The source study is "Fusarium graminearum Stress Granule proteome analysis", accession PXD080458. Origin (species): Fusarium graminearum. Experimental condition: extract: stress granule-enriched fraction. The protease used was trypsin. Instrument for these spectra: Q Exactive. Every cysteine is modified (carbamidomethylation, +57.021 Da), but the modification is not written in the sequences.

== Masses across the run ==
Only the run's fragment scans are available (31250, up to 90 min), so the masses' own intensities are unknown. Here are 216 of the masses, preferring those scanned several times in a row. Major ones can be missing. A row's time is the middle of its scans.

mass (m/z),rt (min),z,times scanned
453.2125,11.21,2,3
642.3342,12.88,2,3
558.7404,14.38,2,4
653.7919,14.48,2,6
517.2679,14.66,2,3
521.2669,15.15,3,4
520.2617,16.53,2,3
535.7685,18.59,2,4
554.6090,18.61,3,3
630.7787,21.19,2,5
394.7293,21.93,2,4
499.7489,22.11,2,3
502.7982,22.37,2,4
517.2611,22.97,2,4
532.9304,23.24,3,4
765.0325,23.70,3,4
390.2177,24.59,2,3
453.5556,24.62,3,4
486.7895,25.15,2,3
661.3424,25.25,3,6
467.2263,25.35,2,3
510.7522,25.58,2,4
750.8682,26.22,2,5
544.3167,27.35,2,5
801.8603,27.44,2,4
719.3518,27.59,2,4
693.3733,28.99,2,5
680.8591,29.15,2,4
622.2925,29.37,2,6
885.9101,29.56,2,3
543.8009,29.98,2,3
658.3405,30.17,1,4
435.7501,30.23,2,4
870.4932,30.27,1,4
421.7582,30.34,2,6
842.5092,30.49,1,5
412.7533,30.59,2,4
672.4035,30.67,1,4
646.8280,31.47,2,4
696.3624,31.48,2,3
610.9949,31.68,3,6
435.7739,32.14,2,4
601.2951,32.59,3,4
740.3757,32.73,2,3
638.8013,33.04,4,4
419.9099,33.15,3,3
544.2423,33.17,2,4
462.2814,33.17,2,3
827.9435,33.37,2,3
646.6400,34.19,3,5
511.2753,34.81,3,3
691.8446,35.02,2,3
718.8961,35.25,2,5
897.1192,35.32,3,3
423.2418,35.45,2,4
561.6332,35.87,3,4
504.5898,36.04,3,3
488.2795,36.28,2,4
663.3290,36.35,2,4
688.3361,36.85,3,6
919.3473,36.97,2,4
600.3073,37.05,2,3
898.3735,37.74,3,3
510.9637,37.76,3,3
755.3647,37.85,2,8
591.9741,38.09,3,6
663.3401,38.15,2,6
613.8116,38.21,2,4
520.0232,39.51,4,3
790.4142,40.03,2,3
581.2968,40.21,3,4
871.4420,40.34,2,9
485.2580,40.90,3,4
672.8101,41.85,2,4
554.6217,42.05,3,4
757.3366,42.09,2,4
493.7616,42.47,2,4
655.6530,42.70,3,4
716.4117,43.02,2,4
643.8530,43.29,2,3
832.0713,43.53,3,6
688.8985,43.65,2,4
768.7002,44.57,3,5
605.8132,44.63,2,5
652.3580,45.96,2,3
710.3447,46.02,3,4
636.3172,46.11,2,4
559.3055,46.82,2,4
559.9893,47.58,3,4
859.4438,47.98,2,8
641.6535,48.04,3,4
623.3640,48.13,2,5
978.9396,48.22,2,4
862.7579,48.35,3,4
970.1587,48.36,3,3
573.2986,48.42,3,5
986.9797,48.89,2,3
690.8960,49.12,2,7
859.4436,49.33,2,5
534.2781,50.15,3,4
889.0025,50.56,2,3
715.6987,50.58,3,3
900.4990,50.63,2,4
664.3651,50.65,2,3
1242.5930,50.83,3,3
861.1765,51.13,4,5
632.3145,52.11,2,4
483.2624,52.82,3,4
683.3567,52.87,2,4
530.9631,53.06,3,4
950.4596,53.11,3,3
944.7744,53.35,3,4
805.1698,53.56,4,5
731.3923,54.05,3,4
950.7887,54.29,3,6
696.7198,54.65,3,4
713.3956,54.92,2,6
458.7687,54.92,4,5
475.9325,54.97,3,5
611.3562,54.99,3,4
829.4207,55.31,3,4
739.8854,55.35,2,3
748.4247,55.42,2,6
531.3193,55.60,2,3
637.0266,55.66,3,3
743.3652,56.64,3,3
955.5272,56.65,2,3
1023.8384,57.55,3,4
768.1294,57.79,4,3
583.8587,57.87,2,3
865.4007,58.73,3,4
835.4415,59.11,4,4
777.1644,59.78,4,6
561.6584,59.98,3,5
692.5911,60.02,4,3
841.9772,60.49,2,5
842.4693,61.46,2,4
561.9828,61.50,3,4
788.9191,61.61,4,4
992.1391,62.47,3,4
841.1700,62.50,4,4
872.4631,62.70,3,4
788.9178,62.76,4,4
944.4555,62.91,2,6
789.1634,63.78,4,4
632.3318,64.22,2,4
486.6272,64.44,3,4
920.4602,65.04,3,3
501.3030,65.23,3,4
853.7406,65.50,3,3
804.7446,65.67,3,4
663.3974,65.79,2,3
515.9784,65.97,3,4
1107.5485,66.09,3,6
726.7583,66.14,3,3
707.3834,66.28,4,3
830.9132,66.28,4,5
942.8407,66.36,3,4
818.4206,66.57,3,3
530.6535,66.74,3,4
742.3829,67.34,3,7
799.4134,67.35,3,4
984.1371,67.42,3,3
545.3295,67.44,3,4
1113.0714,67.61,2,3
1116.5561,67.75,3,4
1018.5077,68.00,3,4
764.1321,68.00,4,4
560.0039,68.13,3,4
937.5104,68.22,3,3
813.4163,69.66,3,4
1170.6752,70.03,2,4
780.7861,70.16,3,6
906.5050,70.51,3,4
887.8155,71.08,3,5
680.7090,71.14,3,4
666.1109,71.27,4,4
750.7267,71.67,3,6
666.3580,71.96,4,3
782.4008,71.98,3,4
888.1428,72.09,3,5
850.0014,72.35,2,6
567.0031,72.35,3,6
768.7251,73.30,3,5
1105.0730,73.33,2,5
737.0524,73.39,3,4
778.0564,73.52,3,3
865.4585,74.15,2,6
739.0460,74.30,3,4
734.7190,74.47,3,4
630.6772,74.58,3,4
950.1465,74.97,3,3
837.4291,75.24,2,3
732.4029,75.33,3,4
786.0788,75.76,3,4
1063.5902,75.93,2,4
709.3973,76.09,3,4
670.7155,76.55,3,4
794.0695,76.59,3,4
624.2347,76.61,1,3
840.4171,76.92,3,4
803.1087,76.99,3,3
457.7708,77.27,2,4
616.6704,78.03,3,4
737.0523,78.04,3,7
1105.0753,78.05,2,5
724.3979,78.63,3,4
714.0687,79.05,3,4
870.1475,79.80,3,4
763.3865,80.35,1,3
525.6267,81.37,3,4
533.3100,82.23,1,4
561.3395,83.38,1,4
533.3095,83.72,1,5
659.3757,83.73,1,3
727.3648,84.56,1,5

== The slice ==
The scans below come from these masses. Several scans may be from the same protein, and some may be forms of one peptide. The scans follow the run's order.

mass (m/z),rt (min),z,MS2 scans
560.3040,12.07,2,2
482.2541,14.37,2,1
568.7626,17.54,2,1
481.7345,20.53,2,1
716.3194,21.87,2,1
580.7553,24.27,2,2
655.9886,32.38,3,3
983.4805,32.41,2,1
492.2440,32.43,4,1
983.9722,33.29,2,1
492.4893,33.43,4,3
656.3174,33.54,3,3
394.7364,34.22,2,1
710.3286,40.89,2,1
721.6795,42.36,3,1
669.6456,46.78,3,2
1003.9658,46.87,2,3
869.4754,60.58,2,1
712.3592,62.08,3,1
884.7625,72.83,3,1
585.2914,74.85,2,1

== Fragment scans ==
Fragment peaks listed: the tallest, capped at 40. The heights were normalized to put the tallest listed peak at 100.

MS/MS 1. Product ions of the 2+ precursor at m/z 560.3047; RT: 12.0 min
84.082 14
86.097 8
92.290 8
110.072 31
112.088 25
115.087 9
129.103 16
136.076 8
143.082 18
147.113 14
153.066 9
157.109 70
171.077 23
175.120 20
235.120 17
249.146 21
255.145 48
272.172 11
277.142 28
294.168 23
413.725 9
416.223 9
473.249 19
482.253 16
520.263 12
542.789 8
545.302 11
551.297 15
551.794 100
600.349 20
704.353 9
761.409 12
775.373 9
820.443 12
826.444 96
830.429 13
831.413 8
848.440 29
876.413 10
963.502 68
Top hit: RHPELAGSPR
Estimated confidence: 99%
Protein: Hygromycin resistance protein (Q20BM3, Gibberella zeae)
Labelled peaks: 86.097 (L/I immonium), 110.072 (H immonium), 112.088 (R-17 immonium), 157.109 (y1-18), 175.120 (y1), 235.120 (internal HP), 255.145 (y2-17), 272.172 (y2), 277.142 (b2-17), 294.168 (b2), 413.725 (y8(2+)), 416.223 (y4), 473.249 (b9(2+)), 482.253 (y9(2+)), 520.263 (b4), 551.297 (parent-18(2+)), 551.794 (parent-17(2+)), 600.349 (y6), 761.409 (b7), 820.443 (a8), 826.444 (y8), 830.429 (b8-18), 831.413 (b8-17), 848.440 (b8), 963.502 (y9)

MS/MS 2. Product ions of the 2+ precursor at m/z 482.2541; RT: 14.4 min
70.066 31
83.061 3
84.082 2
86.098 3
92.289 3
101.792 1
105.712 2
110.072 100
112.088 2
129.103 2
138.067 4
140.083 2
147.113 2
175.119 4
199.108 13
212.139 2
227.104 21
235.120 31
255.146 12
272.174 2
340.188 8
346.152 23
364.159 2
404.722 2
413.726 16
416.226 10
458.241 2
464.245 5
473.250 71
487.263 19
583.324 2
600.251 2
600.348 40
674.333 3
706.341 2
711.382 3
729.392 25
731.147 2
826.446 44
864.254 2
Relative to scan 1, this peptide measures about 156.10 Da lighter. Shared peaks include that scan's y1, y2, y4, y6, y8 and y8(2+). Shifted by that mass: scan 1's b4 to 364.159 (b3 here).
Top hit: HPELAGSPR
Estimated confidence: 99%
Protein: Hygromycin resistance protein (Q20BM3, Gibberella zeae)
Labelled peaks: 70.066 (P immonium), 86.098 (L/I immonium), 110.072 (H immonium), 112.088 (R-17 immonium), 175.119 (y1), 199.108 (internal PE-28), 227.104 (internal PE), 235.120 (b2), 255.146 (y2-17), 272.174 (y2), 340.188 (internal PEL), 346.152 (b3-18), 364.159 (b3), 404.722 (y8-18(2+)), 413.726 (y8(2+)), 416.226 (y4), 473.250 (parent-18(2+)), 487.263 (y5), 583.324 (y6-17), 600.348 (y6), 674.333 (b7-18), 711.382 (y7-18), 729.392 (y7), 826.446 (y8)

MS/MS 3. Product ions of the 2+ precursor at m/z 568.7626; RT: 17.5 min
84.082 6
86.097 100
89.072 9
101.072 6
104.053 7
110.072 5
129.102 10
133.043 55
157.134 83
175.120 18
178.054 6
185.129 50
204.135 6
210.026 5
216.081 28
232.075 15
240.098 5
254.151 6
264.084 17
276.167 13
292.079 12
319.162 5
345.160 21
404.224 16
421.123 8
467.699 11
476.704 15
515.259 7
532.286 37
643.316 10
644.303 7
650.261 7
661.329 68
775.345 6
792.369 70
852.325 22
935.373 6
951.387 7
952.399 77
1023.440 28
Top hit: LACMEQQTR
Estimated confidence: 99%
Protein: Hygromycin resistance protein (Q20BM3, Gibberella zeae)
Labelled peaks: 86.097 (L/I immonium), 101.072 (Q immonium), 104.053 (M immonium), 133.043 (C(cam) immonium), 157.134 (a2), 175.120 (y1), 185.129 (b2), 232.075 (internal AC), 264.084 (internal CM-28), 276.167 (y2), 292.079 (internal CM), 345.160 (b3), 404.224 (y3), 421.123 (internal CME), 467.699 (y7-18(2+)), 476.704 (y7(2+)), 515.259 (y4-17), 532.286 (y4), 643.316 (y5-18), 644.303 (y5-17), 661.329 (y5), 775.345 (y6-17), 792.369 (y6), 935.373 (y7-17), 952.399 (y7), 1023.440 (y8)

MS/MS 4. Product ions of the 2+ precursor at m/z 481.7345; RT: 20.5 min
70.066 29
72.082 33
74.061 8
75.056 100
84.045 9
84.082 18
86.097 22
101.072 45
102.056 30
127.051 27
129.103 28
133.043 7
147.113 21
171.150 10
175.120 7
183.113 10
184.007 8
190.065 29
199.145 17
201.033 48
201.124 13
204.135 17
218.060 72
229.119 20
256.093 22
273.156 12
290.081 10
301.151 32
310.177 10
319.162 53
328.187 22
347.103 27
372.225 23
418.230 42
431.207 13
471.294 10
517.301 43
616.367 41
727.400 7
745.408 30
Top hit: unidentified

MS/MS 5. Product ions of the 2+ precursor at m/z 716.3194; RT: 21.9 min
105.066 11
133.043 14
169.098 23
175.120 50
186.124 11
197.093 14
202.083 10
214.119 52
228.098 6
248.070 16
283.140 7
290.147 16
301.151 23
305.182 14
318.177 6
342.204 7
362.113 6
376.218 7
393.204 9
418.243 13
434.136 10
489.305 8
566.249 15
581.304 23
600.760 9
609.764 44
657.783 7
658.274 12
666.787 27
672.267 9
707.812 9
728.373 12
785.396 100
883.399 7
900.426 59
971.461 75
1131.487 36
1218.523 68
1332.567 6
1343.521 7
Top hit: VNSCADGFYKDR
Estimated confidence: 99%
Protein: Hygromycin resistance protein (Q20BM3, Gibberella zeae)
Labelled peaks: 133.043 (C(cam) immonium), 175.120 (y1), 186.124 (a2), 197.093 (b2-17), 202.083 (internal NS), 214.119 (b2), 248.070 (internal SC), 283.140 (b3-18), 290.147 (y2), 301.151 (b3), 362.113 (internal NSC), 393.204 (y6(2+)), 418.243 (y3), 434.136 (internal SCAD), 566.249 (y9(2+)), 581.304 (y4), 600.760 (y10-18(2+)), 609.764 (y10(2+)), 657.783 (y11-18(2+)), 658.274 (y11-17(2+)), 666.787 (y11(2+)), 707.812 (parent-17(2+)), 728.373 (y5), 785.396 (y6), 883.399 (y7-17), 900.426 (y7), 971.461 (y8), 1131.487 (y9), 1218.523 (y10), 1332.567 (y11)

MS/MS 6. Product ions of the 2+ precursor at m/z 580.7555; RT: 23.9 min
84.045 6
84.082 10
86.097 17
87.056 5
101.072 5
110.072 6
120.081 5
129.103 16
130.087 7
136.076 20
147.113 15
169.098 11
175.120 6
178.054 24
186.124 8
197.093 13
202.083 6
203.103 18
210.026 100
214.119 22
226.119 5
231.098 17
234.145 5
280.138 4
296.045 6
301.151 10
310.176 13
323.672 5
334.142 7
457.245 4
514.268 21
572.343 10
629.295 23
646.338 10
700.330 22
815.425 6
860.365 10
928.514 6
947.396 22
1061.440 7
Compared with scan 5, this peptide measures about 271.13 Da lighter. Recurring here: that scan's b2 and b3. Shifted by that mass: scan 5's y3 to 147.113 (y1 here), y4 to 310.176 (y2 here), y5 to 457.245 (y3 here), y6 to 514.268 (y4 here), y7 to 629.295 (y5 here).
Top hit: VNSCADGFYK
Estimated confidence: 99%
Protein: Hygromycin resistance protein (Q20BM3, Gibberella zeae)
Labelled peaks: 84.082 (K-17 immonium), 87.056 (N immonium), 120.081 (F immonium), 129.103 (y1-18), 130.087 (y1-17), 136.076 (Y immonium), 147.113 (y1), 186.124 (a2), 197.093 (b2-17), 202.083 (internal NS), 214.119 (b2), 301.151 (b3), 310.176 (y2), 457.245 (y3), 514.268 (y4), 629.295 (y5), 700.330 (y6), 860.365 (y7), 947.396 (y8), 1061.440 (y9)

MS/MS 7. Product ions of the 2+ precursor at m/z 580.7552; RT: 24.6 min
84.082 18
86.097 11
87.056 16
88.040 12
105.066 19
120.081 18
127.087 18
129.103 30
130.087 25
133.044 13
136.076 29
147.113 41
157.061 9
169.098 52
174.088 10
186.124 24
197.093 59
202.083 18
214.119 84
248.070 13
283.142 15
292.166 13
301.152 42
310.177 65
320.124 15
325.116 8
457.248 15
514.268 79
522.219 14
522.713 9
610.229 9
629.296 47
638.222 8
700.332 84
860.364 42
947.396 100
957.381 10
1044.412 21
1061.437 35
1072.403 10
Same precursor as scan 6. The peaks in common include scan 6's y2, y3, y4, y5, y6, y7, y8 and y9.
Top hit: VNSCADGFYK
Estimated confidence: 99%
Protein: Hygromycin resistance protein (Q20BM3, Gibberella zeae)
Labelled peaks: 84.082 (K-17 immonium), 87.056 (N immonium), 88.040 (D immonium), 120.081 (F immonium), 129.103 (y1-18), 130.087 (y1-17), 133.044 (C(cam) immonium), 136.076 (Y immonium), 147.113 (y1), 174.088 (internal NS-28), 186.124 (a2), 197.093 (b2-17), 202.083 (internal NS), 214.119 (b2), 248.070 (internal SC), 283.142 (b3-18), 292.166 (y2-18), 301.152 (b3), 310.177 (y2), 320.124 (internal DGF), 457.248 (y3), 514.268 (y4), 522.219 (y9-18(2+)), 522.713 (y9-17(2+)), 629.296 (y5), 700.332 (y6), 860.364 (y7), 947.396 (y8), 1044.412 (y9-17), 1061.437 (y9)

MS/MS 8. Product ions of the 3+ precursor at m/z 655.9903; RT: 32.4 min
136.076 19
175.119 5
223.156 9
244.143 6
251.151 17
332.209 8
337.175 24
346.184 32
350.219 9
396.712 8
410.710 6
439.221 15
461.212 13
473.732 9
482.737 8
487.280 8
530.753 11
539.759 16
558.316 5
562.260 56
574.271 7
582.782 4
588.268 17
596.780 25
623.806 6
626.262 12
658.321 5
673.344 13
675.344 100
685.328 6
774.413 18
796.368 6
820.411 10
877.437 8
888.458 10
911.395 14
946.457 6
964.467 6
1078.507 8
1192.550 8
Top hit: HLVHADFGSNNVLTDNGR
Estimated confidence: 99%
Protein: Hygromycin resistance protein (Q20BM3, Gibberella zeae)
Labelled peaks: 175.119 (y1), 223.156 (a2), 244.143 (b4(2+)), 251.151 (b2), 332.209 (b3-18), 337.175 (b6(2+)), 346.184 (y3), 350.219 (b3), 410.710 (b7(2+)), 439.221 (b8(2+)), 461.212 (y4), 473.732 (b9-18(2+)), 482.737 (b9(2+)), 487.280 (b4), 530.753 (b10-18(2+)), 539.759 (b10(2+)), 558.316 (b5), 562.260 (y5), 588.268 (b11-17(2+)), 596.780 (b11(2+)), 658.321 (y6-17), 673.344 (b6), 675.344 (y6), 774.413 (y7), 820.411 (b7), 877.437 (b8), 888.458 (y8), 946.457 (b9-18), 964.467 (b9), 1078.507 (b10), 1192.550 (b11)

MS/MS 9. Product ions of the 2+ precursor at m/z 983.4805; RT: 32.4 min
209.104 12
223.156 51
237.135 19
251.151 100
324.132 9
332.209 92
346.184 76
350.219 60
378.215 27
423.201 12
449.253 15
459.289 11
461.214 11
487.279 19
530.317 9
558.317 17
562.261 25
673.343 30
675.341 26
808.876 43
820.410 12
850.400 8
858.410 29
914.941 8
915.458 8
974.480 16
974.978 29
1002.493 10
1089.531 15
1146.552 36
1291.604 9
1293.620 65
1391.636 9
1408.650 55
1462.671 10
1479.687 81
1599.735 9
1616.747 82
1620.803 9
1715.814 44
Same neutral mass as scan 8, in a different charge state and at about the same time. Shared peaks include that scan's b4, b5, b6, b7, y3, y4, y5 and y6.
Top hit: HLVHADFGSNNVLTDNGR
Estimated confidence: 99%
Protein: Hygromycin resistance protein (Q20BM3, Gibberella zeae)
Labelled peaks: 209.104 (internal HA), 223.156 (a2), 237.135 (internal VH), 251.151 (b2), 324.132 (internal HAD), 332.209 (b3-18), 346.184 (y3), 350.219 (b3), 423.201 (internal VHAD), 461.214 (y4), 487.279 (b4), 530.317 (a5), 558.317 (b5), 562.261 (y5), 673.343 (b6), 675.341 (y6), 808.876 (y15(2+)), 820.410 (b7), 858.410 (y16(2+)), 974.480 (parent-18(2+)), 974.978 (parent-17(2+)), 1002.493 (y9), 1089.531 (y10), 1146.552 (y11), 1293.620 (y12), 1408.650 (y13), 1462.671 (y14-17), 1479.687 (y14), 1616.747 (y15), 1715.814 (y16)

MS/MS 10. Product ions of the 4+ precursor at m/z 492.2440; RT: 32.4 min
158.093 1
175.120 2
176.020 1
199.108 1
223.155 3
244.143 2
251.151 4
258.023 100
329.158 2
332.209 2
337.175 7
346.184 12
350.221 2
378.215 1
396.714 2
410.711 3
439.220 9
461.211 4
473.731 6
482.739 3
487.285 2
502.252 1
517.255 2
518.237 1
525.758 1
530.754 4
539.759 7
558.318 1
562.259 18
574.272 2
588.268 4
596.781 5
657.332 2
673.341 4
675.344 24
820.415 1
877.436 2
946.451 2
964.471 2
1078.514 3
The same neutral mass as scan 9, in a different charge state and at about the same time. The peaks in common include scan 9's b4, b5, b6, b7, y3, y4, y5 and y6.
Top hit: HLVHADFGSNNVLTDNGR
Estimated confidence: 99%
Protein: Hygromycin resistance protein (Q20BM3, Gibberella zeae)
Labelled peaks: 158.093 (y1-17), 175.120 (y1), 223.155 (a2), 244.143 (b4(2+)), 251.151 (b2), 329.158 (y3-17), 332.209 (b3-18), 337.175 (b6(2+)), 346.184 (y3), 350.221 (b3), 410.711 (b7(2+)), 439.220 (b8(2+)), 461.211 (y4), 473.731 (b9-18(2+)), 482.739 (b9(2+)), 487.285 (b4), 530.754 (b10-18(2+)), 539.759 (b10(2+)), 558.318 (b5), 562.259 (y5), 588.268 (b11-17(2+)), 596.781 (b11(2+)), 657.332 (y6-18), 673.341 (b6), 675.344 (y6), 820.415 (b7), 877.436 (b8), 946.451 (b9-18), 964.471 (b9), 1078.514 (b10)

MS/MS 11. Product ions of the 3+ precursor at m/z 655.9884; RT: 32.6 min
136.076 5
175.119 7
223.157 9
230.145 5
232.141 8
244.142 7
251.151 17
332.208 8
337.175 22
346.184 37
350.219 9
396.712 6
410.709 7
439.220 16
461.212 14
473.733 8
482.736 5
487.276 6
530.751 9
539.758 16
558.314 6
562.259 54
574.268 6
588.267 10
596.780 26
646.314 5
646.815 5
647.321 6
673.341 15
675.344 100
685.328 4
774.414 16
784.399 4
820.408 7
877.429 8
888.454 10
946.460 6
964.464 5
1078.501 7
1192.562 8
Same neutral mass as scan 9, at another charge and at about the same time. The peaks in common include scan 9's b4, b5, b6, b7, y3, y4, y5 and y6.
Top hit: HLVHADFGSNNVLTDNGR
Estimated confidence: 99%
Protein: Hygromycin resistance protein (Q20BM3, Gibberella zeae)
Labelled peaks: 175.119 (y1), 223.157 (a2), 232.141 (y2), 244.142 (b4(2+)), 251.151 (b2), 332.208 (b3-18), 337.175 (b6(2+)), 346.184 (y3), 350.219 (b3), 410.709 (b7(2+)), 439.220 (b8(2+)), 461.212 (y4), 473.733 (b9-18(2+)), 482.736 (b9(2+)), 487.276 (b4), 530.751 (b10-18(2+)), 539.758 (b10(2+)), 558.314 (b5), 562.259 (y5), 588.267 (b11-17(2+)), 596.780 (b11(2+)), 646.314 (b12(2+)), 646.815 (b12(2+)+i), 647.321 (b12(2+)+2i), 673.341 (b6), 675.344 (y6), 774.414 (y7), 820.408 (b7), 877.429 (b8), 888.454 (y8), 946.460 (b9-18), 964.464 (b9), 1078.501 (b10)

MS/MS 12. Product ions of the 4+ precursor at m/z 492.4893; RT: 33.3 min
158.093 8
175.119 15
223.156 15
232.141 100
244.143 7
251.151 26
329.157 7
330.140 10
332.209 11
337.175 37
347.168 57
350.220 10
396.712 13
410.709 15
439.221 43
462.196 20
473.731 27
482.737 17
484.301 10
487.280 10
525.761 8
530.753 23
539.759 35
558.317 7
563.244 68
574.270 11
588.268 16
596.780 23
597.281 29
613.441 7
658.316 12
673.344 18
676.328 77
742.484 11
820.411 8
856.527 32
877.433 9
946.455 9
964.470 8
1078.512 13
Against scan 8, the neutral mass is about 0.98 Da heavier. Recurring here: that scan's b8, b8(2+), b9, b9(2+), b10, b10(2+), b11(2+) and y1. Moved by the same mass: that scan's y3 to 347.168, y4 to 462.196, y5 to 563.244, y6 to 676.328.
Top hit: HLVHADFGSNNVLTDN[Deamidated]GR
Estimated confidence: 99%
Protein: Hygromycin resistance protein (Q20BM3, Gibberella zeae)
Labelled peaks: 158.093 (y1-17), 175.119 (y1), 223.156 (a2), 232.141 (y2), 244.143 (b4(2+)), 251.151 (b2), 329.157 (y3-18), 330.140 (y3-17), 332.209 (b3-18), 337.175 (b6(2+)), 347.168 (y3), 350.220 (b3), 410.709 (b7(2+)), 439.221 (b8(2+)), 462.196 (y4), 473.731 (b9-18(2+)), 482.737 (b9(2+)), 487.280 (b4), 530.753 (b10-18(2+)), 539.759 (b10(2+)), 558.317 (b5), 563.244 (y5), 574.270 (y11(2+)), 588.268 (b11-17(2+)), 596.780 (b11(2+)), 597.281 (b11(2+)+i), 658.316 (y6-18), 673.344 (b6), 676.328 (y6), 820.411 (b7), 877.433 (b8), 946.455 (b9-18), 964.470 (b9), 1078.512 (b10)

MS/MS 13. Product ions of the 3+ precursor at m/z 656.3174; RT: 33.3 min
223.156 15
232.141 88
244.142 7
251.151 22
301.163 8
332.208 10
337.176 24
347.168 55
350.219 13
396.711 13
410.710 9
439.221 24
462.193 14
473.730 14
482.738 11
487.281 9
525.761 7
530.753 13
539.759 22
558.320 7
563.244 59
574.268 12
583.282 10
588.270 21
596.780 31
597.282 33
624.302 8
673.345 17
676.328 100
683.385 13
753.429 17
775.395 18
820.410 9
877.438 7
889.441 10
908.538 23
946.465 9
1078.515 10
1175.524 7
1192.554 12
Same neutral mass as scan 12, at another charge and at about the same time. Shared peaks include scan 12's b10(2+), b11(2+), y2, y3, y4, y5, y6 and y11(2+).
Top hit: HLVHADFGSNNVLTDN[Deamidated]GR
Estimated confidence: 99%
Protein: Hygromycin resistance protein (Q20BM3, Gibberella zeae)
Labelled peaks: 223.156 (a2), 232.141 (y2), 244.142 (b4(2+)), 251.151 (b2), 332.208 (b3-18), 337.176 (b6(2+)), 347.168 (y3), 350.219 (b3), 410.710 (b7(2+)), 439.221 (b8(2+)), 462.193 (y4), 473.730 (b9-18(2+)), 482.738 (b9(2+)), 487.281 (b4), 530.753 (b10-18(2+)), 539.759 (b10(2+)), 558.320 (b5), 563.244 (y5), 574.268 (y11(2+)), 588.270 (b11-17(2+)), 596.780 (b11(2+)), 597.282 (b11(2+)+i), 673.345 (b6), 676.328 (y6), 775.395 (y7), 820.410 (b7), 877.438 (b8), 889.441 (y8), 946.465 (b9-18), 1078.515 (b10), 1175.524 (b11-17), 1192.554 (b11)

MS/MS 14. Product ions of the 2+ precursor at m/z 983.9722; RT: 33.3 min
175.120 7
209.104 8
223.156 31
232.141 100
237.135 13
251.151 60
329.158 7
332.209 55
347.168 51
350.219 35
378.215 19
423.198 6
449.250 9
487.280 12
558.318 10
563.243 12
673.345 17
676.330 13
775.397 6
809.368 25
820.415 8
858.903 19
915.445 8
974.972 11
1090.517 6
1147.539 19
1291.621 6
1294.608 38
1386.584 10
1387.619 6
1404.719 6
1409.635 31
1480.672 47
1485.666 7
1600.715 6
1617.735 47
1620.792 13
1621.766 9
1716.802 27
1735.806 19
The same neutral mass as scan 13, at another charge and at about the same time. The peaks in common include scan 13's b5, b6, b7, y2, y3, y5, y6 and y7.
Top hit: HLVHADFGSNNVLTDN[Deamidated]GR
Estimated confidence: 99%
Protein: Hygromycin resistance protein (Q20BM3, Gibberella zeae)
Labelled peaks: 175.120 (y1), 209.104 (internal HA), 223.156 (a2), 232.141 (y2), 237.135 (internal VH), 251.151 (b2), 329.158 (y3-18), 332.209 (b3-18), 347.168 (y3), 350.219 (b3), 423.198 (internal VHAD), 487.280 (b4), 558.318 (b5), 563.243 (y5), 673.345 (b6), 676.330 (y6), 775.397 (y7), 809.368 (y15(2+)), 820.415 (b7), 858.903 (y16(2+)), 915.445 (y17(2+)), 974.972 (parent-18(2+)), 1090.517 (y10), 1147.539 (y11), 1291.621 (b12), 1294.608 (y12), 1404.719 (b13), 1409.635 (y13), 1480.672 (y14), 1600.715 (y15-17), 1617.735 (y15), 1620.792 (b15), 1716.802 (y16), 1735.806 (b16)

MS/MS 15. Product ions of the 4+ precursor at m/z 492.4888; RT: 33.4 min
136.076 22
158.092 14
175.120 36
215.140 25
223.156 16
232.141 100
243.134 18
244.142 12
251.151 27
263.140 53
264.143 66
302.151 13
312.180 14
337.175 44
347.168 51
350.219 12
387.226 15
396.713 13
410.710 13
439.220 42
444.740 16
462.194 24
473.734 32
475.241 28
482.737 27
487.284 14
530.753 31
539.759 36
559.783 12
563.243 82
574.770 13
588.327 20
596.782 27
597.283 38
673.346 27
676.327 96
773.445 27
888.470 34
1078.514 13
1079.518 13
Same precursor as scan 12 and at about the same time. Recurring here: scan 12's b10(2+), b11(2+), y1, y2, y3, y4, y5 and y6.
Top hit: HLVHADFGSNNVLTDN[Deamidated]GR
Estimated confidence: 99%
Protein: Hygromycin resistance protein (Q20BM3, Gibberella zeae)
Labelled peaks: 158.092 (y1-17), 175.120 (y1), 215.140 (internal LT), 223.156 (a2), 232.141 (y2), 244.142 (b4(2+)), 251.151 (b2), 337.175 (b6(2+)), 347.168 (y3), 350.219 (b3), 410.710 (b7(2+)), 439.220 (b8(2+)), 462.194 (y4), 473.734 (b9-18(2+)), 482.737 (b9(2+)), 530.753 (b10-18(2+)), 539.759 (b10(2+)), 563.243 (y5), 596.782 (b11(2+)), 597.283 (b11(2+)+i), 673.346 (b6), 676.327 (y6), 1078.514 (b10), 1079.518 (b10+i)

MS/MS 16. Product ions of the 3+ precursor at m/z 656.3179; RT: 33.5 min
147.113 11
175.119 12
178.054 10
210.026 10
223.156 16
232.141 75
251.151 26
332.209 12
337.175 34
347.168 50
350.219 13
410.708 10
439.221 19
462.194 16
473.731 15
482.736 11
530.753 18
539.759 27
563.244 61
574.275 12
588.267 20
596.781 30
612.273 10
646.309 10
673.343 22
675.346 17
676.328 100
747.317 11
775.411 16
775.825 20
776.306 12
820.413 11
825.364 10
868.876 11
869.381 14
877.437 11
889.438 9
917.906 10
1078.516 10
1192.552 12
The same precursor as scan 13 and at about the same time. Shared peaks include that scan's b11(2+), y2, y3, y4, y5, y6, y8 and y11(2+).
Top hit: HLVHADFGSNNVLTDN[Deamidated]GR
Estimated confidence: 99%
Protein: Hygromycin resistance protein (Q20BM3, Gibberella zeae)
Labelled peaks: 175.119 (y1), 223.156 (a2), 232.141 (y2), 251.151 (b2), 332.209 (b3-18), 337.175 (b6(2+)), 347.168 (y3), 350.219 (b3), 410.708 (b7(2+)), 439.221 (b8(2+)), 462.194 (y4), 473.731 (b9-18(2+)), 482.736 (b9(2+)), 530.753 (b10-18(2+)), 539.759 (b10(2+)), 563.244 (y5), 574.275 (y11(2+)), 588.267 (b11-17(2+)), 596.781 (b11(2+)), 646.309 (b12(2+)), 673.343 (b6), 676.328 (y6), 820.413 (b7), 877.437 (b8), 889.438 (y8), 1078.516 (b10), 1192.552 (b11)

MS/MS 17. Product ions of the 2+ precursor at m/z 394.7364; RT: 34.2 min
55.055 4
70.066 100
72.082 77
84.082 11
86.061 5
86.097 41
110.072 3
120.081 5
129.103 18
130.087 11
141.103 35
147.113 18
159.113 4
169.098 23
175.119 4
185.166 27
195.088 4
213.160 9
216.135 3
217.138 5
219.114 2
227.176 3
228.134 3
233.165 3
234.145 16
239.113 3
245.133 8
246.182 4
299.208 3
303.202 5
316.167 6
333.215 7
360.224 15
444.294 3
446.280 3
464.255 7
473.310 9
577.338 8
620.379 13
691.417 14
Top hit: PAFLGGVK
Estimated confidence: 90%
Could also be: AFPNLVK (5%)
More than one sequence is compatible with the scan.
Labelled peaks (top candidate): 70.066 (P immonium), 72.082 (V immonium), 84.082 (K-17 immonium), 86.097 (L/I immonium), 120.081 (F immonium), 129.103 (y1-18), 130.087 (y1-17), 141.103 (a2), 147.113 (y1), 169.098 (b2), 219.114 (internal AF), 228.134 (internal LGG), 246.182 (y2), 303.202 (y3), 316.167 (b3), 360.224 (y4), 473.310 (y5), 620.379 (y6), 691.417 (y7)

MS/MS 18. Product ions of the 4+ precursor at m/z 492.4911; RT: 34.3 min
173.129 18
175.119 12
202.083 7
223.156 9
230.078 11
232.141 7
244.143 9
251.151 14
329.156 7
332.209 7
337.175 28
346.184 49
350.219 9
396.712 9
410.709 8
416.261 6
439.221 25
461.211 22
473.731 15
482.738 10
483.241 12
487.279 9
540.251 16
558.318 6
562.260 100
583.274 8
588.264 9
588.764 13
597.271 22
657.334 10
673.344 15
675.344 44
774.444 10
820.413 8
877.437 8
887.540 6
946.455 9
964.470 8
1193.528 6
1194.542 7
The same neutral mass as scan 16, in a different charge state. A modification may sit on another residue here, which would move the fragments between the two sites. The peaks in common include that scan's b6(2+), b7, b7(2+), b8, b8(2+), b9(2+), y1 and y2.
Top hit: HLVHADFGSN[Deamidated]NVLTDNGR
Estimated confidence: 85%
Could also be: HLVHADFGSNN[Deamidated]VLTDNGR (10%)
The fragments leave the site open.
Protein: Hygromycin resistance protein (Q20BM3, Gibberella zeae)
Labelled peaks (top candidate): 175.119 (y1), 202.083 (internal N[Deamidated]N-28), 223.156 (a2), 230.078 (internal N[Deamidated]N), 232.141 (y2), 244.143 (b4(2+)), 251.151 (b2), 329.156 (y3-17), 332.209 (b3-18), 337.175 (b6(2+)), 346.184 (y3), 350.219 (b3), 410.709 (b7(2+)), 439.221 (b8(2+)), 461.211 (y4), 473.731 (b9-18(2+)), 482.738 (b9(2+)), 487.279 (b4), 540.251 (b10(2+)), 558.318 (b5), 562.260 (y5), 588.264 (b11-18(2+)), 588.764 (b11-17(2+)), 597.271 (b11(2+)), 657.334 (y6-18), 673.344 (b6), 675.344 (y6), 820.413 (b7), 877.437 (b8), 946.455 (b9-18), 964.470 (b9), 1193.528 (b11)

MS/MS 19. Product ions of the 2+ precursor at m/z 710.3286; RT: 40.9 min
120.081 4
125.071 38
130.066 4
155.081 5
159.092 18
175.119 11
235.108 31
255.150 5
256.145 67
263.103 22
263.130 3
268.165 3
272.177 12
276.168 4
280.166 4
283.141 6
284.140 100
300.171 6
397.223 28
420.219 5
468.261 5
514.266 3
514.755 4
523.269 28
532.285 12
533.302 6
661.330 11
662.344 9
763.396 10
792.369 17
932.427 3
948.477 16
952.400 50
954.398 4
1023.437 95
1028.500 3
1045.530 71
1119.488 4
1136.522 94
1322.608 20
Against scan 3, the neutral mass is about 283.13 Da heavier. Recurring here: scan 3's y1, y2, y4, y5, y6, y7 and y8. Shifted by that mass: scan 3's b2 to 468.261 (b4 here).
Top hit: PWLACMEQQTR
Estimated confidence: 99%
Protein: Hygromycin resistance protein (Q20BM3, Gibberella zeae)
Labelled peaks: 159.092 (W immonium), 175.119 (y1), 256.145 (a2), 272.177 (internal WL-28), 276.168 (y2), 284.140 (b2), 300.171 (internal WL), 397.223 (b3), 468.261 (b4), 532.285 (y4), 661.330 (y5), 792.369 (y6), 952.400 (y7), 1023.437 (y8), 1119.488 (y9-17), 1136.522 (y9), 1322.608 (y10)

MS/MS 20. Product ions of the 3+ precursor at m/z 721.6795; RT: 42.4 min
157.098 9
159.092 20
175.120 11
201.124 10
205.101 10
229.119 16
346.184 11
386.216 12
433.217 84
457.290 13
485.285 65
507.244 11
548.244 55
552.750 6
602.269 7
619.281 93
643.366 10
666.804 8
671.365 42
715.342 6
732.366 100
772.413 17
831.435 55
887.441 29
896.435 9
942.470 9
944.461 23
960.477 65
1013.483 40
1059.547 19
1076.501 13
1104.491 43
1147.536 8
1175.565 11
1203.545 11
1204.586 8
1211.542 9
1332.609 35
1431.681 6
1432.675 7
Top hit: RSAAVWTDGCVEVLADSGNR
Estimated confidence: 99%
Protein: Hygromycin resistance protein (Q20BM3, Gibberella zeae)
Labelled peaks: 159.092 (W immonium), 175.120 (y1), 201.124 (internal VE-28), 229.119 (internal VE), 346.184 (y3), 386.216 (b4), 433.217 (y4), 457.290 (a5), 485.285 (b5), 548.244 (y5), 552.750 (b10(2+)), 619.281 (y6), 643.366 (a6), 666.804 (b12(2+)), 671.365 (b6), 715.342 (y7-17), 732.366 (y7), 772.413 (b7), 831.435 (y8), 887.441 (b8), 942.470 (y9-18), 944.461 (b9), 960.477 (y9), 1059.547 (y10), 1076.501 (a10), 1104.491 (b10), 1332.609 (b12), 1431.681 (b13), 1432.675 (b13+i)

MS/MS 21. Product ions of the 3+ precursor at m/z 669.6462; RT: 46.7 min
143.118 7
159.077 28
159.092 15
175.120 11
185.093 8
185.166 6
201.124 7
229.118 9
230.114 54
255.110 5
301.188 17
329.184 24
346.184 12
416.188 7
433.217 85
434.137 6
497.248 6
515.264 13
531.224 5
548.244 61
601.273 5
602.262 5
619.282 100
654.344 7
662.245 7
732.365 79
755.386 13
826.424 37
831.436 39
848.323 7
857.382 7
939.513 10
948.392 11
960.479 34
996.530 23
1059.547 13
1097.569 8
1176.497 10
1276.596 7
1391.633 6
Relative to scan 20, this peptide measures about 156.10 Da lighter. Shared peaks include scan 20's y3, y4, y5, y6, y7, y8, y9 and y10. Moved by the same mass: scan 20's b4 to 230.114 (b3 here), b5 to 329.184 (b4 here), b6 to 515.264 (b5 here), b10 to 948.392 (b9 here), b12 to 1176.497 (b11 here).
Top hit: SAAVWTDGCVEVLADSGNR
Estimated confidence: 99%
Protein: Hygromycin resistance protein (Q20BM3, Gibberella zeae)
Labelled peaks: 159.077 (b2), 159.092 (W immonium), 175.120 (y1), 201.124 (internal VE-28), 229.118 (internal VE), 230.114 (b3), 301.188 (a4), 329.184 (b4), 346.184 (y3), 416.188 (y4-17), 433.217 (y4), 434.137 (internal TDGC), 497.248 (b5-18), 515.264 (b5), 548.244 (y5), 601.273 (y6-18), 619.282 (y6), 732.365 (y7), 831.436 (y8), 948.392 (b9), 960.479 (y9), 1059.547 (y10), 1176.497 (b11), 1276.596 (y12), 1391.633 (y13)
Another precursor seems to contribute: AGNTGIATAFFNR (2+, m/z 670.34): 755.386 (y6), 826.424 (y7), 939.513 (y8), 996.530 (y9)

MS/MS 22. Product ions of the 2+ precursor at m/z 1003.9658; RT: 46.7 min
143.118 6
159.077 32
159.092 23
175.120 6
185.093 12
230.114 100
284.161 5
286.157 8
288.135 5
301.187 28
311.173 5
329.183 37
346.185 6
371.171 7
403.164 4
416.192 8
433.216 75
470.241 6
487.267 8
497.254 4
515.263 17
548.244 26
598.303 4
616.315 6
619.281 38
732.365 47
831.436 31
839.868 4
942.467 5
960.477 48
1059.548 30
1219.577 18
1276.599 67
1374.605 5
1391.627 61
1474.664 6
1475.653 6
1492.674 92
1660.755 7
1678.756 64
The same neutral mass as scan 21, at another charge and at about the same time. Recurring here: that scan's y5, y6, y7, y8, y9, y10, y12 and y13.
Top hit: SAAVWTDGCVEVLADSGNR
Estimated confidence: 99%
Protein: Hygromycin resistance protein (Q20BM3, Gibberella zeae)
Labelled peaks: 159.077 (b2), 159.092 (W immonium), 175.120 (y1), 230.114 (b3), 286.157 (internal VW), 288.135 (internal WT), 301.187 (a4), 311.173 (b4-18), 329.183 (b4), 346.185 (y3), 403.164 (internal WTD), 416.192 (y4-17), 433.216 (y4), 487.267 (a5), 497.254 (b5-18), 515.263 (b5), 548.244 (y5), 598.303 (b6-18), 616.315 (b6), 619.281 (y6), 732.365 (y7), 831.436 (y8), 942.467 (y9-18), 960.477 (y9), 1059.548 (y10), 1219.577 (y11), 1276.599 (y12), 1374.605 (y13-17), 1391.627 (y13), 1474.664 (y14-18), 1475.653 (y14-17), 1492.674 (y14), 1660.755 (y15-18), 1678.756 (y15)

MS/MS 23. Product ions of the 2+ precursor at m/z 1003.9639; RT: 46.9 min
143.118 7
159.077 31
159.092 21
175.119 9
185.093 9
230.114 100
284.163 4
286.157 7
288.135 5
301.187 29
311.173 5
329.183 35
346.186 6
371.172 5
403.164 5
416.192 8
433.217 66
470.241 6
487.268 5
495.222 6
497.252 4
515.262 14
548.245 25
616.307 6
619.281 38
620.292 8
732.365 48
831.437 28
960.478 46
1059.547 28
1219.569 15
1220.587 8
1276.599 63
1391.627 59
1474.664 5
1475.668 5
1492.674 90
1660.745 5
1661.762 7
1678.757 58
Same neutral mass as scan 21, in a different charge state and at about the same time. The peaks in common include scan 21's y5, y6, y7, y8, y9, y10, y12 and y13.
Top hit: SAAVWTDGCVEVLADSGNR
Estimated confidence: 99%
Protein: Hygromycin resistance protein (Q20BM3, Gibberella zeae)
Labelled peaks: 159.077 (b2), 159.092 (W immonium), 175.119 (y1), 230.114 (b3), 286.157 (internal VW), 288.135 (internal WT), 301.187 (a4), 311.173 (b4-18), 329.183 (b4), 346.186 (y3), 403.164 (internal WTD), 416.192 (y4-17), 433.217 (y4), 487.268 (a5), 497.252 (b5-18), 515.262 (b5), 548.245 (y5), 616.307 (b6), 619.281 (y6), 732.365 (y7), 831.437 (y8), 960.478 (y9), 1059.547 (y10), 1219.569 (y11), 1276.599 (y12), 1391.627 (y13), 1474.664 (y14-18), 1475.668 (y14-18+i), 1492.674 (y14), 1660.745 (y15-18), 1661.762 (b16), 1678.757 (y15)

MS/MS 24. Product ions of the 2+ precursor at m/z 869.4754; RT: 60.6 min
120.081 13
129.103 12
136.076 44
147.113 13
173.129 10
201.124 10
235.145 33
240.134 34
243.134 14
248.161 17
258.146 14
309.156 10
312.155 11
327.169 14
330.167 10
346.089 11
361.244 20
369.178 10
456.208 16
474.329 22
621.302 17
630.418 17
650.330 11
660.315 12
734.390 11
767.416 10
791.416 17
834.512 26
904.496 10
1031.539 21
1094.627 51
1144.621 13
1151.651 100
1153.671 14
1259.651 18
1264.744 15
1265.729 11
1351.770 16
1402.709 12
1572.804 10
Top hit: GSIESIGPYGFGVILTK
Estimated confidence: 99%
Protein: NADH-ubiquinone oxidoreductase chain 5 (nad5, A0A0E3SY00, Gibberella zeae)
Labelled peaks: 120.081 (F immonium), 129.103 (y1-18), 136.076 (Y immonium), 147.113 (y1), 173.129 (internal SI-28), 201.124 (internal SI), 240.134 (b3-18), 243.134 (internal IE), 248.161 (y2), 258.146 (b3), 312.155 (internal SIE-18), 330.167 (internal SIE), 361.244 (y3), 369.178 (b4-18), 456.208 (b5-18), 474.329 (y4), 621.302 (internal PYGFGV), 630.418 (y6), 834.512 (y8), 1094.627 (y10), 1151.651 (y11), 1264.744 (y12), 1351.770 (y13)

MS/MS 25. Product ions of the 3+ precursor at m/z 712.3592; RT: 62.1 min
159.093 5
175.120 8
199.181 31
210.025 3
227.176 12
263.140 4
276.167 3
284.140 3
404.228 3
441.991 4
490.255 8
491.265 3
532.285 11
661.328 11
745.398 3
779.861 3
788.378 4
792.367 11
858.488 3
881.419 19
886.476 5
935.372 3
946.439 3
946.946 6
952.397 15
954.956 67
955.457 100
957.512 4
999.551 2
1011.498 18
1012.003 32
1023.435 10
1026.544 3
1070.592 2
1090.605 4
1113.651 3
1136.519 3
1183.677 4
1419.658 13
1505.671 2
Against scan 19, the neutral mass is about 715.41 Da heavier. Shared peaks include scan 19's y1, y2, y4, y5, y6, y7, y8 and y9. Moved by the same mass: that scan's b2 to 999.551 (b7 here), b4 to 1183.677 (b9 here).
Top hit: ILFWRPWLACMEQQTR
Estimated confidence: 99%
Protein: Hygromycin resistance protein (Q20BM3, Gibberella zeae)
Labelled peaks: 159.093 (W immonium), 175.120 (y1), 199.181 (a2), 227.176 (b2), 276.167 (y2), 284.140 (internal PW), 404.228 (y3), 490.255 (internal FWR), 532.285 (y4), 661.328 (y5), 779.861 (y12-17(2+)), 788.378 (y12(2+)), 792.367 (y6), 881.419 (y13(2+)), 935.372 (y7-17), 946.439 (y14-17(2+)), 946.946 (y14-17(2+)+i), 952.397 (y7), 954.956 (y14(2+)), 955.457 (y14(2+)+i), 999.551 (b7), 1011.498 (y15(2+)), 1012.003 (y15(2+)+i), 1023.435 (y8), 1136.519 (y9), 1183.677 (b9), 1419.658 (y11)

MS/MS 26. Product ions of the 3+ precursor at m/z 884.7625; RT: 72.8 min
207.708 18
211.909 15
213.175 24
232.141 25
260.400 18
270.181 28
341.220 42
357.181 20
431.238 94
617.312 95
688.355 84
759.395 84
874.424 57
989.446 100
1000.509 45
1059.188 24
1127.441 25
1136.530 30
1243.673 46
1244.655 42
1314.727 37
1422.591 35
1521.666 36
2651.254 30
Top hit: IGLDQLYQSLVDGNFDDAAWAQGR
Estimated confidence: 90%
Protein: Hygromycin resistance protein (Q20BM3, Gibberella zeae)
Labelled peaks: 232.141 (y2), 357.181 (internal LDQ), 431.238 (y4), 617.312 (y5), 688.355 (y6), 759.395 (y7), 874.424 (y8), 989.446 (y9), 1000.509 (b9-18), 1136.530 (y10), 1422.591 (y13), 1521.666 (y14)

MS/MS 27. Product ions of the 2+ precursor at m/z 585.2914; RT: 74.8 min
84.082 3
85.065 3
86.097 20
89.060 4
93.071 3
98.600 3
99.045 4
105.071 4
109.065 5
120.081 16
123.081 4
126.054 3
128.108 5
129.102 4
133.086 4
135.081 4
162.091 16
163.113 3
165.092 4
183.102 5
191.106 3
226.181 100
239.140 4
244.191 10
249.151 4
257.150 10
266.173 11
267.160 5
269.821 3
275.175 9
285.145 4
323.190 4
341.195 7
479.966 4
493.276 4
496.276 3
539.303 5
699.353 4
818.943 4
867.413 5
Top hit: no peptide assigned

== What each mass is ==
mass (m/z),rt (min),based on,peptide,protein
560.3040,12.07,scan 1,RHPELAGSPR,Hygromycin resistance protein (Q20BM3)
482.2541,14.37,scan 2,HPELAGSPR,Hygromycin resistance protein (Q20BM3)
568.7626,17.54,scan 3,LACMEQQTR,Hygromycin resistance protein (Q20BM3)
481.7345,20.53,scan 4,unknown,-
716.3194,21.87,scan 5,VNSCADGFYKDR,Hygromycin resistance protein (Q20BM3)
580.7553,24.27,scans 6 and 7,VNSCADGFYK,Hygromycin resistance protein (Q20BM3)
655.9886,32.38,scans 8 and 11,HLVHADFGSNNVLTDNGR,Hygromycin resistance protein (Q20BM3)
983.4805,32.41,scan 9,HLVHADFGSNNVLTDNGR,Hygromycin resistance protein (Q20BM3)
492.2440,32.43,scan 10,HLVHADFGSNNVLTDNGR,Hygromycin resistance protein (Q20BM3)
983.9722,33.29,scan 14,HLVHADFGSNNVLTDN[Deamidated]GR,Hygromycin resistance protein (Q20BM3)
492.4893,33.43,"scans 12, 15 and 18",HLVHADFGSNNVLTDN[Deamidated]GR,Hygromycin resistance protein (Q20BM3)
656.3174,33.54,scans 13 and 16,HLVHADFGSNNVLTDN[Deamidated]GR,Hygromycin resistance protein (Q20BM3)
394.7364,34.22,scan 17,PAFLGGVK,-
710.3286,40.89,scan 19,PWLACMEQQTR,Hygromycin resistance protein (Q20BM3)
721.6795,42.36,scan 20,RSAAVWTDGCVEVLADSGNR,Hygromycin resistance protein (Q20BM3)
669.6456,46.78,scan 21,SAAVWTDGCVEVLADSGNR,Hygromycin resistance protein (Q20BM3)
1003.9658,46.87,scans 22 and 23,SAAVWTDGCVEVLADSGNR,Hygromycin resistance protein (Q20BM3)
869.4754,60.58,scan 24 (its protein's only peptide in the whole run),GSIESIGPYGFGVILTK,nad5 (rests on one peptide)
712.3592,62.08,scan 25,ILFWRPWLACMEQQTR,Hygromycin resistance protein (Q20BM3)
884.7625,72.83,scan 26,IGLDQLYQSLVDGNFDDAAWAQGR,Hygromycin resistance protein (Q20BM3)
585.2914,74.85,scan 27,unknown,-

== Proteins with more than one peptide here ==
- Scans 1, 2, 3, 5, 6, 7, 8, 9, 10, 11, 12, 13, 14, 15, 16, 18, 19, 20, 21, 22, 23, 25 and 26: 11 peptides of Hygromycin resistance protein (Q20BM3, Gibberella zeae). These scans cover residues 50-61, 193-210, 232-247, 252-261, 269-292 and 312-331 of its 341 residues.